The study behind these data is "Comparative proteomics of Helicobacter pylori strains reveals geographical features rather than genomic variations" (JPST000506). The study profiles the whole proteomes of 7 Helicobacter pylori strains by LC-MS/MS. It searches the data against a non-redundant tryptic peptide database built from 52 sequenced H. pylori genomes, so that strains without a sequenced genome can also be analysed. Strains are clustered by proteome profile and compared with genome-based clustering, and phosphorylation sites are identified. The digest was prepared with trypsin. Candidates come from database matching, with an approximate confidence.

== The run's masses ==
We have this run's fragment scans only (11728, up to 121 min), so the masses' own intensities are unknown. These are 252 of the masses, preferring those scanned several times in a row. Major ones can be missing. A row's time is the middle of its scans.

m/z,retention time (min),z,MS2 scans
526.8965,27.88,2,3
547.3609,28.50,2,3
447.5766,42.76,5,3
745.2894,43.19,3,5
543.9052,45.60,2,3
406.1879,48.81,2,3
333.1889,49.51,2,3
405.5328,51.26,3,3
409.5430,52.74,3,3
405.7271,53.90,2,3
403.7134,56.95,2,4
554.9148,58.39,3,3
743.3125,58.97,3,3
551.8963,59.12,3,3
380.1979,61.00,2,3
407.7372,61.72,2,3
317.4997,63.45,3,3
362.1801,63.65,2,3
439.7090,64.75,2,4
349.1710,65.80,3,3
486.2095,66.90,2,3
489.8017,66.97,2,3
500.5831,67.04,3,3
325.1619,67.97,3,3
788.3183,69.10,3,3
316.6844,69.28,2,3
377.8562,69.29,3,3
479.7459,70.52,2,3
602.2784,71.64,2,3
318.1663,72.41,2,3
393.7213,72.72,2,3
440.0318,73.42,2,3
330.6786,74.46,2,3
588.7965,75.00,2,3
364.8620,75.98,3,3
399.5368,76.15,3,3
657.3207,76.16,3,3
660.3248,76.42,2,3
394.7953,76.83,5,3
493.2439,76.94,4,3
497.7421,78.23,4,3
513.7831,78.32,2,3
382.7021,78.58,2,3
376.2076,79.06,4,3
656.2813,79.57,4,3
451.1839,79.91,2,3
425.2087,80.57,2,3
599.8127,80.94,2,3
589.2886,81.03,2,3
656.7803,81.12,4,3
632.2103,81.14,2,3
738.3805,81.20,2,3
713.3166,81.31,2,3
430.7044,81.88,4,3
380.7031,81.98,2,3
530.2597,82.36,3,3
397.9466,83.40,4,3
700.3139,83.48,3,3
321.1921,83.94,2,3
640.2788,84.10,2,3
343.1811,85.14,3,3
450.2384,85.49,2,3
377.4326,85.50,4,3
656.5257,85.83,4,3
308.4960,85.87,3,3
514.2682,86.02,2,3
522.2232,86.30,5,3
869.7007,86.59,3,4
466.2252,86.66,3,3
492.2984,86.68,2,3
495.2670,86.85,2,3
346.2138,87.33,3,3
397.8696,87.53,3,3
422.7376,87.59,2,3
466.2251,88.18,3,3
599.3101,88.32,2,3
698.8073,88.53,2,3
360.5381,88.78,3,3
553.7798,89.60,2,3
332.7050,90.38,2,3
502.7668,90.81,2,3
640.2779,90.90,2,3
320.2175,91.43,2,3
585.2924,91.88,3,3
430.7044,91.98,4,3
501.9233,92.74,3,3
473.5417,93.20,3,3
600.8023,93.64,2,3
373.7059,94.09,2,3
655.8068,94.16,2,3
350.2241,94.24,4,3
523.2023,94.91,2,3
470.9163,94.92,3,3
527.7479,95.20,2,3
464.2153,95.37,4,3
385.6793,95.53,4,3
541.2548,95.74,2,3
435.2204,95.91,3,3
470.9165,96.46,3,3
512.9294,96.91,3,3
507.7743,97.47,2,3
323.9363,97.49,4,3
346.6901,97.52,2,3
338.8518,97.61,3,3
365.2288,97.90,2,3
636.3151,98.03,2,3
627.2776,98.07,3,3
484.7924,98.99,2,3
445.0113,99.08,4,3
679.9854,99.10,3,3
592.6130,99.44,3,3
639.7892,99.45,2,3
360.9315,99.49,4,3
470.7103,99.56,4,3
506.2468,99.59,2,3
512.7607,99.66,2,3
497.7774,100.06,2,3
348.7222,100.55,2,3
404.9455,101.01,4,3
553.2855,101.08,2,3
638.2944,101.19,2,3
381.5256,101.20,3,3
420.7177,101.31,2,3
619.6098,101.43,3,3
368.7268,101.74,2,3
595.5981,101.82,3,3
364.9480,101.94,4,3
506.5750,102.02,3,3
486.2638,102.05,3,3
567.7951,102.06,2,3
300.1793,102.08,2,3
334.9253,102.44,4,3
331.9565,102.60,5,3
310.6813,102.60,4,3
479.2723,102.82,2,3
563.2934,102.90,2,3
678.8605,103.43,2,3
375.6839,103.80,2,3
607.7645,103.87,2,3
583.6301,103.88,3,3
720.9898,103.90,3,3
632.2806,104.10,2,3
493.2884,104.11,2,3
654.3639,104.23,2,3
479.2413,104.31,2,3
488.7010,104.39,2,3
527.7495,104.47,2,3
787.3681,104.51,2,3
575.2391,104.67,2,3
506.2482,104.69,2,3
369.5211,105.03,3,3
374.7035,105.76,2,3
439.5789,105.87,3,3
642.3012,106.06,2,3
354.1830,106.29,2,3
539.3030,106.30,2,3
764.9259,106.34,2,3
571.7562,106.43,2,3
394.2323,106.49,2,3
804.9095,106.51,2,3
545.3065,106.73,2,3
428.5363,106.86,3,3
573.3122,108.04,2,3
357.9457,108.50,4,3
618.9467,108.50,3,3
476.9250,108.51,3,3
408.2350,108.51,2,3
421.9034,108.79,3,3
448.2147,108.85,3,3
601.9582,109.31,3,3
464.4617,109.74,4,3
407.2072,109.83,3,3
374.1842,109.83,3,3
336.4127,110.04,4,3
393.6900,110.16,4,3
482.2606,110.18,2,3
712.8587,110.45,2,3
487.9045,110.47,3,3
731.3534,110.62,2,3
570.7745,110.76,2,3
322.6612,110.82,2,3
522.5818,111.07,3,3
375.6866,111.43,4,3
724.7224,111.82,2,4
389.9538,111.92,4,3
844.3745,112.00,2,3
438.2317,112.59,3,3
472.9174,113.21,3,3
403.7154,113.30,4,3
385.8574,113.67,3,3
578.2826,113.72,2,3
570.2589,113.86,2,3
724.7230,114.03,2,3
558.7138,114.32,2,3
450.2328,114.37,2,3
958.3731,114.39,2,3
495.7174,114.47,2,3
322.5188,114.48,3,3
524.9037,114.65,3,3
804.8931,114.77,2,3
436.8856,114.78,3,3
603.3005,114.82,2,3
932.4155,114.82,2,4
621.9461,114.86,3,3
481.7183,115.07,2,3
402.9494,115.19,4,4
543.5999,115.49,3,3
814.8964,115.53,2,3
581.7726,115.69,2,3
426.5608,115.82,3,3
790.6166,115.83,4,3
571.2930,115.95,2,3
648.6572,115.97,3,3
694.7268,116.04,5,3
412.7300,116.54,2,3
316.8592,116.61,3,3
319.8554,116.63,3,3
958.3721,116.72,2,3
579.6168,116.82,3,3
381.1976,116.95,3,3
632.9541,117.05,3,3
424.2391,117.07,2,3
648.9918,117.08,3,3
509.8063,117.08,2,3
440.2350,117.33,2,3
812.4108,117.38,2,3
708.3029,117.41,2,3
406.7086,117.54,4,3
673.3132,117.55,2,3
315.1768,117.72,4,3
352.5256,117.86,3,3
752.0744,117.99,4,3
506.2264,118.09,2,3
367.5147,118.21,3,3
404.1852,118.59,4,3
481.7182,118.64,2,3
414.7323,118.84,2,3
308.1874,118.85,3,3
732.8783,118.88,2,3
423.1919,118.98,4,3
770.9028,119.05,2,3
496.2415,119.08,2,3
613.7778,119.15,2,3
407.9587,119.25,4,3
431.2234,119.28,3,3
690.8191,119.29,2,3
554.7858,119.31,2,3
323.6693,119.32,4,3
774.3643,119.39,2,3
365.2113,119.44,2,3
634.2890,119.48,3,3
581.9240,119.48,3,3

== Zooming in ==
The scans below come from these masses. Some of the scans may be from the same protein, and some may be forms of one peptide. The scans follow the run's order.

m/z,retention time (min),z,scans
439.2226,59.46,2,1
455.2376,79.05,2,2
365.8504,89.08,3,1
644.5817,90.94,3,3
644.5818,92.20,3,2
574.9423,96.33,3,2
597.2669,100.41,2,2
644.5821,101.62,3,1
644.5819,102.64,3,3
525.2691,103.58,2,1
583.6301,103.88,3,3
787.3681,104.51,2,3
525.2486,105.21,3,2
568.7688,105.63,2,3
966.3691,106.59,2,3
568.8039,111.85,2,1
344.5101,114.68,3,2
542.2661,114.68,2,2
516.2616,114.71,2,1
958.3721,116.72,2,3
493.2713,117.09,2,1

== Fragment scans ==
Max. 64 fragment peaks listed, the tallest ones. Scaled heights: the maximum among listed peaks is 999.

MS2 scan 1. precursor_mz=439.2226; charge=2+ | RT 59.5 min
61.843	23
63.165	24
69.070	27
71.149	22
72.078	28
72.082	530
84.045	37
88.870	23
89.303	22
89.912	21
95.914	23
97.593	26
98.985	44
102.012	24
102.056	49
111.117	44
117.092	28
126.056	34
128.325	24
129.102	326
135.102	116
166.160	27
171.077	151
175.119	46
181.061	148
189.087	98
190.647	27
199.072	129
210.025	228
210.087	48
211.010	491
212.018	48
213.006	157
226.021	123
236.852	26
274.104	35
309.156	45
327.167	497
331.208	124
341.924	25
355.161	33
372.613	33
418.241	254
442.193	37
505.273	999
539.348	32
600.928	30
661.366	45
Explained peaks:
175.119  y1 +R
331.208  y3 +GV
418.241  y4 +S
505.273  y5 +S
661.366  y7 +GV
274.104  b3 +ESG
199.072  b2-H2O
355.161  b4-H2O
442.193  b5-H2O
102.056  a1
189.087  a2
72.082  imm V
84.045  imm E-H2O
Shortlist:
* ESGVSSGVR (very high, 99%)

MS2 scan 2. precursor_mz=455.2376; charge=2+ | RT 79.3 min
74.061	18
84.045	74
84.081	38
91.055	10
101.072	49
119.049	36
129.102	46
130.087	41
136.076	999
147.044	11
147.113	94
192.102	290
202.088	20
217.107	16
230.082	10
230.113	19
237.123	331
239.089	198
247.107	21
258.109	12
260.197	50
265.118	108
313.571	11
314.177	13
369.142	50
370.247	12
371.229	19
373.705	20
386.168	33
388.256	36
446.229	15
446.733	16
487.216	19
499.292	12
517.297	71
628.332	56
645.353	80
Explained peaks:
147.113  y1 +K
260.197  y2 +I
388.256  y3 +Q
517.297  y4 +E
645.353  y5 +Q
373.705  y6^2 +T
265.118  b2 +YT
129.102  y1-H2O
130.087  y1-NH3
370.247  y3-H2O
371.229  y3-NH3
499.292  y4-H2O
628.332  y5-NH3
314.177  y5-H2O^2
247.107  b2-H2O
237.123  a2
446.229  prec-H2O^2
230.113  TQ internal
258.109  QE internal
386.168  QEQ internal
487.216  TQEQ internal
74.061  imm T
84.045  imm E-H2O
84.081  imm K-NH3
101.072  imm Q
136.076  imm Y
446.733  prec-H2O^2 iso1
Shortlist:
* YTQEQIK (very high, 99%)

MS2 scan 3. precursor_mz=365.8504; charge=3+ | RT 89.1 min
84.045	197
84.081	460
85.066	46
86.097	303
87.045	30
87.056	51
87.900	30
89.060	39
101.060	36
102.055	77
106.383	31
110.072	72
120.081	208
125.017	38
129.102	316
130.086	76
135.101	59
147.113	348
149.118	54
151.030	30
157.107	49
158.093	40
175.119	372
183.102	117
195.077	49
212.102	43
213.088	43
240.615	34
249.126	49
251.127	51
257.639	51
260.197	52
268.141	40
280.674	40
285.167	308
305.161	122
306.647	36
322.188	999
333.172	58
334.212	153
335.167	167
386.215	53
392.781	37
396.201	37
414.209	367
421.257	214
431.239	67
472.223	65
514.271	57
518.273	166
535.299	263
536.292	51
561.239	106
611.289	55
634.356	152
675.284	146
Explained peaks:
175.119  y1 +R
322.188  y2 +F
421.257  y3 +V
535.299  y4 +N
285.167  b2 +RQ
414.209  b3 +E
561.239  b4 +M(+15.99)
675.284  b5 +N
157.107  y1-H2O
158.093  y1-NH3
305.161  y2-NH3
518.273  y4-NH3
268.141  b2-NH3
396.201  b3-H2O
611.289  b5-CH4SO
386.215  a3
84.045  imm E-H2O
87.056  imm N
102.055  imm E
120.081  imm F
Shortlist:
* RQEM(+15.99)NVFR (very high, 99%)

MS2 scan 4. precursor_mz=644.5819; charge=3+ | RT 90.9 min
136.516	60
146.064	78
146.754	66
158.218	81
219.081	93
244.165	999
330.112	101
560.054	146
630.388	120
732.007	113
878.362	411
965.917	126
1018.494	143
Explained peaks:
244.165  y2 +PK
878.362  y7
219.081  b2 +MS
330.112  b3-H2O
Shortlist:
* MSESQSM(+15.99)QEEM(+15.99)QDDPK (low, 55%)

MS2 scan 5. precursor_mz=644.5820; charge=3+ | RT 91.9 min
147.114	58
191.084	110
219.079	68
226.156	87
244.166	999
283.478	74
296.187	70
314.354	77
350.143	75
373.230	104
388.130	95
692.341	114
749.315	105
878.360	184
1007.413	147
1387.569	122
Explained peaks:
147.114  y1 +K
244.166  y2 +P
749.315  y6
878.360  y7 +E
1007.413  y8 +E
219.079  b2 +MS
226.156  y2-H2O
191.084  a2
Shortlist:
* MSESQSM(+15.99)QEEM(+15.99)QDDPK (moderate, 65%)
* M(+15.99)SESQSMQEEM(+15.99)QDDPK (very low, 20%)
These differ only in where the modification sits.

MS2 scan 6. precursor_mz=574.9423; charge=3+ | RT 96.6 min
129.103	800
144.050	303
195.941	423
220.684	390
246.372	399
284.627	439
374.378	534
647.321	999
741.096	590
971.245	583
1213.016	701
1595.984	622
Explained peaks:
647.321  y5
129.103  y1-H2O
Shortlist:
* KITSQAM(+15.99)NGETDFHK (low, 60%)

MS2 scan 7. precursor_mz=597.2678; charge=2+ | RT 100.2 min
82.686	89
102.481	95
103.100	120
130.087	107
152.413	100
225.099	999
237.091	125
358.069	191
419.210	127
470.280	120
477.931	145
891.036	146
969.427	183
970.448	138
Explained peaks:
969.427  y8
225.099  b2 +HS
130.087  y1-NH3
Shortlist:
* HSTDC(+57.02)LDFAK (low, 60%)

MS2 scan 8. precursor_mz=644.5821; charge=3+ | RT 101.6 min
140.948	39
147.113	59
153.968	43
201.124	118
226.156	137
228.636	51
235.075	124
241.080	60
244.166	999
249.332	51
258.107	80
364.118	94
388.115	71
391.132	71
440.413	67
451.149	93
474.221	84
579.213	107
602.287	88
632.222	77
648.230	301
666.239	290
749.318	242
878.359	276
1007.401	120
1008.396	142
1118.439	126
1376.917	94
Explained peaks:
147.113  y1 +K
244.166  y2 +P
474.221  y4 +DD
602.287  y5 +Q
749.318  y6 +M(+15.99)
878.359  y7 +E
1007.401  y8 +E
235.075  b2 +M(+15.99)S
364.118  b3 +E
451.149  b4 +S
579.213  b5 +Q
666.239  b6 +S
226.156  y2-H2O
1118.439  y9-NH3
648.230  b6-H2O
258.107  QE internal
391.132  M(+15.99)QD internal
1008.396  y8 iso1
Shortlist:
* M(+15.99)SESQSMQEEM(+15.99)QDDPK (very high, 99%)

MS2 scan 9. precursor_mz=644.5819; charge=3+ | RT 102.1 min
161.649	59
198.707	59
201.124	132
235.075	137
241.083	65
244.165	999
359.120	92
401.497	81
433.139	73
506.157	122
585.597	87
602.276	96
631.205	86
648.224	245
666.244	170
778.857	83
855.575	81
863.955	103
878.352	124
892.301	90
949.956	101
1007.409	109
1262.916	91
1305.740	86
Same precursor as scan 8. Recurring here: scan 8's b2, b6, y2, y5, y7 and y8.
Explained peaks:
244.165  y2 +PK
602.276  y5 +QDD
878.352  y7 +EM(+15.99)
1007.409  y8 +E
235.075  b2 +M(+15.99)S
666.244  b6
433.139  b4-H2O
648.224  b6-H2O
359.120  QDD internal
506.157  M(+15.99)QDD internal
Shortlist:
* M(+15.99)SESQSMQEEM(+15.99)QDDPK (high, 90%)

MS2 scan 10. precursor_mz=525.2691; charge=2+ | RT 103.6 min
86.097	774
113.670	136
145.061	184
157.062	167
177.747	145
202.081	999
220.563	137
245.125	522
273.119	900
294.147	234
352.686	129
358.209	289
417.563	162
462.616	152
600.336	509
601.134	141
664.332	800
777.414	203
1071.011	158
Explained peaks:
294.147  y2 +M(+15.99)K
664.332  y5 +LEQ
777.414  y6 +I
145.061  b2 +SG
202.081  b3 +G
273.119  b4 +A
358.209  y3-CH4SO
600.336  y5-CH4SO
245.125  a4
86.097  imm L/I
Shortlist:
* SGGAILEQM(+15.99)K (very high, 99%)

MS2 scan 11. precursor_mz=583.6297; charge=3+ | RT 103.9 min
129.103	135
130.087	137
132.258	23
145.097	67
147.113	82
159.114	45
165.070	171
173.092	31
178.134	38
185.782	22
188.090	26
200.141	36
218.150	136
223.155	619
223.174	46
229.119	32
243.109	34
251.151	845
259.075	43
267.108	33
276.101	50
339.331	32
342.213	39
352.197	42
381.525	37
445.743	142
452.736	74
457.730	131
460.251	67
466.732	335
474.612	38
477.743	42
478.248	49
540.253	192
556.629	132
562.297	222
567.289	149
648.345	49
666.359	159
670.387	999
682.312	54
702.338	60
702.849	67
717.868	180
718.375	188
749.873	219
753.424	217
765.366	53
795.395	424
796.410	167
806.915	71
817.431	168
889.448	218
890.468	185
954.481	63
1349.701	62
Explained peaks:
147.113  y1 +K
218.150  y2 +A
460.251  y4 +NQ
670.387  y6 +PL
817.431  y7 +M(+15.99)
954.481  y8 +H
477.743  y8^2
749.873  y13^2
251.151  b2 +HL
352.197  b3 +T
567.289  b5 +SQ
666.359  b6 +V
795.395  b7 +E
466.732  b8^2 +H
540.253  b9^2 +M(+15.99)
702.338  b12^2 +PLN
129.103  y1-H2O
130.087  y1-NH3
200.141  y2-H2O
753.424  y7-CH4SO
445.743  y8-CH4SO^2
717.868  y13-CH4SO^2
648.345  b6-H2O
457.730  b8-H2O^2
223.155  a2
562.297  prec-CH4SO^3
229.119  VE internal
243.109  NQ internal
267.108  EH internal
478.248  y8^2 iso1
718.375  y13-CH4SO^2 iso1
Shortlist:
* HLTSQVEHM(+15.99)PLNQAK (very high, 99%)

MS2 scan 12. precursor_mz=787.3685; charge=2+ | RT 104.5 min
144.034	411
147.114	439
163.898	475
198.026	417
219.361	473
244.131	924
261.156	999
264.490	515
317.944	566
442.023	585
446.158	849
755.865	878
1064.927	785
Explained peaks:
147.114  y1 +K
261.156  y2 +N
446.158  b4
244.131  y2-NH3
Shortlist:
* SNDELGHM(+15.99)QTAINK (low, 60%)

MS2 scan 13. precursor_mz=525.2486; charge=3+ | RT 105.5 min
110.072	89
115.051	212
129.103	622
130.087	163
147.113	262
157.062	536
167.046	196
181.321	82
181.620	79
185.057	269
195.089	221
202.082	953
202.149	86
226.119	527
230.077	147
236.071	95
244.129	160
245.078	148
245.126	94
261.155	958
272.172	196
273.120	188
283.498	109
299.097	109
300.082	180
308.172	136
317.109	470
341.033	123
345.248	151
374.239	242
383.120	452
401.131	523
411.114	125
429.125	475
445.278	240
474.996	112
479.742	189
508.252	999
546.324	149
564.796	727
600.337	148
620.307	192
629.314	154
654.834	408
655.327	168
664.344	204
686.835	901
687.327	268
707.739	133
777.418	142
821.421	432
Explained peaks:
147.113  y1 +K
261.155  y2 +N
374.239  y3 +I
445.278  y4 +A
546.324  y5 +T
821.421  y7 +M(+15.99)Q
479.742  y8^2 +H
508.252  y9^2 +G
564.796  y10^2 +L
629.314  y11^2 +E
686.835  y12^2 +D
202.082  b2 +SN
317.109  b3 +D
129.103  y1-H2O
130.087  y1-NH3
244.129  y2-NH3
620.307  y11-H2O^2
654.834  y12-CH4SO^2
185.057  b2-NH3
299.097  b3-H2O
300.082  b3-NH3
429.125  b4-NH3
195.089  GH internal
230.077  ND internal
245.078  DE internal
308.172  LGH internal
110.072  imm H
Shortlist:
* SNDELGHM(+15.99)QTAINK (very high, 99%)

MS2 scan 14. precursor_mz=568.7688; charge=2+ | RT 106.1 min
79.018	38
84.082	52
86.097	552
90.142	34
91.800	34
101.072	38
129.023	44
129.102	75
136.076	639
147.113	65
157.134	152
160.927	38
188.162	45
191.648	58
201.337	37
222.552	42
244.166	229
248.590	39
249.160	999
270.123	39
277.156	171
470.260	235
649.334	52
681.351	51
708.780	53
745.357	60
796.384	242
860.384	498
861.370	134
Explained peaks:
147.113  y1 +K
244.166  y2 +P
470.260  y4 +PE
745.357  y6 +QM(+15.99)
860.384  y7 +D
277.156  b2 +LY
129.102  y1-H2O
796.384  y7-CH4SO
249.160  a2
84.082  imm K-NH3
86.097  imm L/I
101.072  imm Q
136.076  imm Y
Shortlist:
* LYDQM(+15.99)PEPK (very high, 99%)

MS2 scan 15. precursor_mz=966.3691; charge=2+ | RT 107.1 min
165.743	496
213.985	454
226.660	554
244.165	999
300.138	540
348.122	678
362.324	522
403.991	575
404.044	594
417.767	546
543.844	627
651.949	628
Explained peaks:
244.165  y2 +PK
348.122  b3 +MSE
Shortlist:
* MSESQSM(+15.99)QEEM(+15.99)QDDPK (low, 55%)

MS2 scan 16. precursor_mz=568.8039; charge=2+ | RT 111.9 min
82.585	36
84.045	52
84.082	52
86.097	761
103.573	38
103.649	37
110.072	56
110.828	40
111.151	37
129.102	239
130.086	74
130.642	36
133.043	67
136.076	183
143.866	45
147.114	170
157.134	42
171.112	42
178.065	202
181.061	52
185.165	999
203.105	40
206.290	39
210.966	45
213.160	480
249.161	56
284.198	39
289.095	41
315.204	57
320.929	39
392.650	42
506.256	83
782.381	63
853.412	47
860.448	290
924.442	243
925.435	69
Explained peaks:
147.114  y1 +K
506.256  y5
853.412  y8 +SM(+15.99)L
924.442  y9 +A
213.160  b2 +IV
284.198  b3 +A
129.102  y1-H2O
130.086  y1-NH3
860.448  y9-CH4SO
185.165  a2
171.112  VA internal
84.082  imm K-NH3
86.097  imm L/I
Shortlist:
* IVASM(+15.99)LSTGNK (high, 90%)

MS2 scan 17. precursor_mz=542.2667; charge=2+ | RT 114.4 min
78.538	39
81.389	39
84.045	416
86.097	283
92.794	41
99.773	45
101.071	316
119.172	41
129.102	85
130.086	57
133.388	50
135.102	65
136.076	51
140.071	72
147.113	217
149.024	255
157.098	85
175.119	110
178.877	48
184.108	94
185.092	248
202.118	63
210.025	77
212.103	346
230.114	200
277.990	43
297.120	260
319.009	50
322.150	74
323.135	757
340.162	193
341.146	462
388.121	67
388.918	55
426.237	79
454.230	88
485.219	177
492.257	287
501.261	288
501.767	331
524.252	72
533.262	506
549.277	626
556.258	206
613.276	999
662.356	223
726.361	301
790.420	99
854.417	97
Explained peaks:
175.119  y1 +R
322.150  y2 +M(+15.99)
485.219  y3 +Y
556.258  y4 +A
613.276  y5 +G
726.361  y6 +I
854.417  y7 +Q
230.114  b2 +QT
492.257  y4-CH4SO
549.277  y5-CH4SO
790.420  y7-CH4SO
212.103  b2-H2O
340.162  b3-H2O
341.146  b3-NH3
454.230  b4-NH3
101.071  a1
202.118  a2
533.262  prec-H2O^2
84.045  imm Q-NH3
86.097  imm L/I
136.076  imm Y
Shortlist:
* QTQIGAYM(+15.99)R (very high, 99%)

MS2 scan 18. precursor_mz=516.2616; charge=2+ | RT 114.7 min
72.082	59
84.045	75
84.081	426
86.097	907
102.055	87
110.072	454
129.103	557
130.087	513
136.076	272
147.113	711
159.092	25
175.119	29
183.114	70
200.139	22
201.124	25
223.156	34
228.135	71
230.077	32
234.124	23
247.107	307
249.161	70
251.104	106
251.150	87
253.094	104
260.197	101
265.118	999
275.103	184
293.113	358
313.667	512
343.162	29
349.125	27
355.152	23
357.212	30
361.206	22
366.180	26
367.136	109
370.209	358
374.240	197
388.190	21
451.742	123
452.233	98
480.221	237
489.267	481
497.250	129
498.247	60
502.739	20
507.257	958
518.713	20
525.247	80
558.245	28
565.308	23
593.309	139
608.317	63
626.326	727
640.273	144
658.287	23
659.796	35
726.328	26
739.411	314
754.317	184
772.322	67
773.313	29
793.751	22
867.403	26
Explained peaks:
147.113  y1 +K
260.197  y2 +I
374.240  y3 +N
489.267  y4 +D
626.326  y5 +H
313.667  y5^2
739.411  y6 +L
370.209  y6^2
451.742  y7^2 +Y
293.113  b2 +EY
658.287  b5 +LHD
772.322  b6 +N
129.103  y1-H2O
130.087  y1-NH3
357.212  y3-NH3
608.317  y5-H2O
361.206  y6-H2O^2
275.103  b2-H2O
388.190  b3-H2O
525.247  b4-H2O
640.273  b5-H2O
754.317  b6-H2O
867.403  b7-H2O
102.055  a1
265.118  a2
507.257  prec-H2O^2
200.139  NI-CO internal
223.156  LH-CO internal
228.135  NI internal
230.077  DN internal
251.150  LH internal
253.094  HD internal
343.162  DNI internal
366.180  LHD internal
367.136  HDN internal
480.221  LHDN internal
84.045  imm E-H2O
84.081  imm K-NH3
86.097  imm L/I
110.072  imm H
136.076  imm Y
Shortlist:
* EYLHDNIK (very high, 99%)

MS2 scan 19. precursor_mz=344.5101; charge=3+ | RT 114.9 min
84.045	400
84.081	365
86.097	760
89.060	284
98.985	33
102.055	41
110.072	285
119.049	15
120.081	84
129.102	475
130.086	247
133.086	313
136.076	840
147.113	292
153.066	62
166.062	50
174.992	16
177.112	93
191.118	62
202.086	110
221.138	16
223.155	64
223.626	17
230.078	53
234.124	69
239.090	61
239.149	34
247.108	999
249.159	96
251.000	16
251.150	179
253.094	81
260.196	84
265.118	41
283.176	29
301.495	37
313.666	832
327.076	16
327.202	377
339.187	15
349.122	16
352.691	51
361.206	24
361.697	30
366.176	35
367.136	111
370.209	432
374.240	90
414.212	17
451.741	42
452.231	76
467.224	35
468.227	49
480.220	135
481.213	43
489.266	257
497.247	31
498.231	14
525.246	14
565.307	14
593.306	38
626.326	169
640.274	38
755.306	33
Same neutral mass as scan 18, at another charge and at about the same time. Shared peaks include that scan's y1, y2, y3, y4, y5, y5^2, y6^2 and y7^2.
Explained peaks:
147.113  y1 +K
260.196  y2 +I
374.240  y3 +N
489.266  y4 +D
626.326  y5 +H
313.666  y5^2
370.209  y6^2 +L
451.741  y7^2 +Y
301.495  y7^3
129.102  y1-H2O
130.086  y1-NH3
361.206  y6-H2O^2
361.697  y6-NH3^2
525.246  b4-H2O
640.274  b5-H2O
755.306  b6-NH3
102.055  a1
265.118  a2
223.155  LH-CO internal
230.078  DN internal
251.150  LH internal
253.094  HD internal
366.176  LHD internal
367.136  HDN internal
414.212  YLH internal
480.220  LHDN internal
84.045  imm E-H2O
84.081  imm K-NH3
86.097  imm L/I
110.072  imm H
136.076  imm Y
Shortlist:
* EYLHDNIK (very high, 99%)

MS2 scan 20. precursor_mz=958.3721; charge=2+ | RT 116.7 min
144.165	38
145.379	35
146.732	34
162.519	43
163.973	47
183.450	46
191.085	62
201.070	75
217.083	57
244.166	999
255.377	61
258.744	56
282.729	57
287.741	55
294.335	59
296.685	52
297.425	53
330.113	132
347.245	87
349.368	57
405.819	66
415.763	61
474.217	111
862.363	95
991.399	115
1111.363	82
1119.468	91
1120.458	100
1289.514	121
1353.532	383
Against scan 9, the neutral mass is about 15.99 Da lighter. Shared peaks include that scan's y2. Shifted by that mass: that scan's y7 to 862.363, y8 to 991.399.
Explained peaks:
244.166  y2 +PK
474.217  y4 +DD
862.363  y7 +EMQ
991.399  y8 +E
1119.468  y9 +Q
1353.532  y11 +SM(+15.99)
201.070  b2-H2O
330.113  b3-H2O
191.085  a2
217.083  SE internal
Shortlist:
* MSESQSM(+15.99)QEEMQDDPK (high, 90%)

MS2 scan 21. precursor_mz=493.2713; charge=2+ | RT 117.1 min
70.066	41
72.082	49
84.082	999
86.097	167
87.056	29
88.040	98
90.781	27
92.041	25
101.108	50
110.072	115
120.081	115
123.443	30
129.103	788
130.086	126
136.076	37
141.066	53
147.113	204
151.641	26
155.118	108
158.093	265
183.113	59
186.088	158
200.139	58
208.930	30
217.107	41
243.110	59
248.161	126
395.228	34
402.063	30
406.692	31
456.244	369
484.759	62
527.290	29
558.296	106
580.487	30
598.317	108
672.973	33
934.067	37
Explained peaks:
147.113  y1 +K
248.161  y2 +T
395.228  y3 +F
558.296  y4 +Y
200.139  b2 +KA
129.103  y1-H2O
130.086  y1-NH3
183.113  b2-NH3
101.108  a1
484.759  prec-NH3^2
72.082  imm V
84.082  imm K-NH3
120.081  imm F
136.076  imm Y
Shortlist:
* KAVEYFTK (very high, 99%)

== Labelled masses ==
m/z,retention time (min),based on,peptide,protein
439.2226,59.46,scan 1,ESGVSSGVR,alaS
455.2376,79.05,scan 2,YTQEQIK,Acetone carboxylase subunit gamma (A0A496JHP5)
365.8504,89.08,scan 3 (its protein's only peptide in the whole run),RQEM(+15.99)NVFR,trpB (rests on one peptide)
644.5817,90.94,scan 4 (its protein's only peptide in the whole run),MSESQSM(+15.99)QEEM(+15.99)QDDPK (uncertain),"DUF417 domain-containing protein (A0A438PWU0), if the peptide is right (rests on one peptide)"
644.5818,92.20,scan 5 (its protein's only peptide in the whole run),MSESQSM(+15.99)QEEM(+15.99)QDDPK (site uncertain),DUF417 domain-containing protein (A0A438PWU0) (rests on one peptide)
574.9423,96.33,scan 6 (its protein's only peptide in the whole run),KITSQAM(+15.99)NGETDFHK (uncertain),"Phosphoserine phosphatase (A0A1Q9J9Z7), if the peptide is right (rests on one peptide)"
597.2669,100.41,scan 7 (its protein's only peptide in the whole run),HSTDC(+57.02)LDFAK (uncertain),"VirB4 family type IV secretion/conjugal transfer ATPase (A0AAC8N186), if the peptide is right (rests on one peptide)"
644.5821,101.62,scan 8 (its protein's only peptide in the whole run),M(+15.99)SESQSMQEEM(+15.99)QDDPK,DUF417 domain-containing protein (A0A438PWU0) (rests on one peptide)
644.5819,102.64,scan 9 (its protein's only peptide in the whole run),M(+15.99)SESQSMQEEM(+15.99)QDDPK,DUF417 domain-containing protein (A0A438PWU0) (rests on one peptide)
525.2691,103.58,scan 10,SGGAILEQM(+15.99)K,valS
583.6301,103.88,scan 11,HLTSQVEHM(+15.99)PLNQAK,alaS
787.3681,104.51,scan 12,SNDELGHM(+15.99)QTAINK (uncertain),"a variant or close relative of Chemotaxis protein (A0A1Q9JBZ6), if the peptide is right"
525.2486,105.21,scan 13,SNDELGHM(+15.99)QTAINK,a variant or close relative of Chemotaxis protein (A0A1Q9JBZ6)
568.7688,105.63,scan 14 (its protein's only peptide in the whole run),LYDQM(+15.99)PEPK,nuoB (rests on one peptide)
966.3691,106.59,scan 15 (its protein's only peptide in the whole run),MSESQSM(+15.99)QEEM(+15.99)QDDPK (uncertain),"DUF417 domain-containing protein (A0A438PWU0), if the peptide is right (rests on one peptide)"
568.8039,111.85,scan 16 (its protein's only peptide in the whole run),IVASM(+15.99)LSTGNK,KpsF/GutQ family sugar-phosphate isomerase (A0AAE7PK64) (rests on one peptide)
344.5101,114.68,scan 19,EYLHDNIK,metK
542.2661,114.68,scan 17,QTQIGAYM(+15.99)R,Tellurite resistance TerB family protein (A0A4Y4WU09)
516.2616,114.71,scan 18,EYLHDNIK,metK
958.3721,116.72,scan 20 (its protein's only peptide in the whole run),MSESQSM(+15.99)QEEMQDDPK,DUF417 domain-containing protein (A0A438PWU0) (rests on one peptide)
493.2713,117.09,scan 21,KAVEYFTK,hcpC

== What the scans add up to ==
- Scans 1 and 11: 2 peptides of Alanine--tRNA ligase (alaS, Q9ZJY5). These scans cover residues 613-627 and 675-683 of its 847 residues.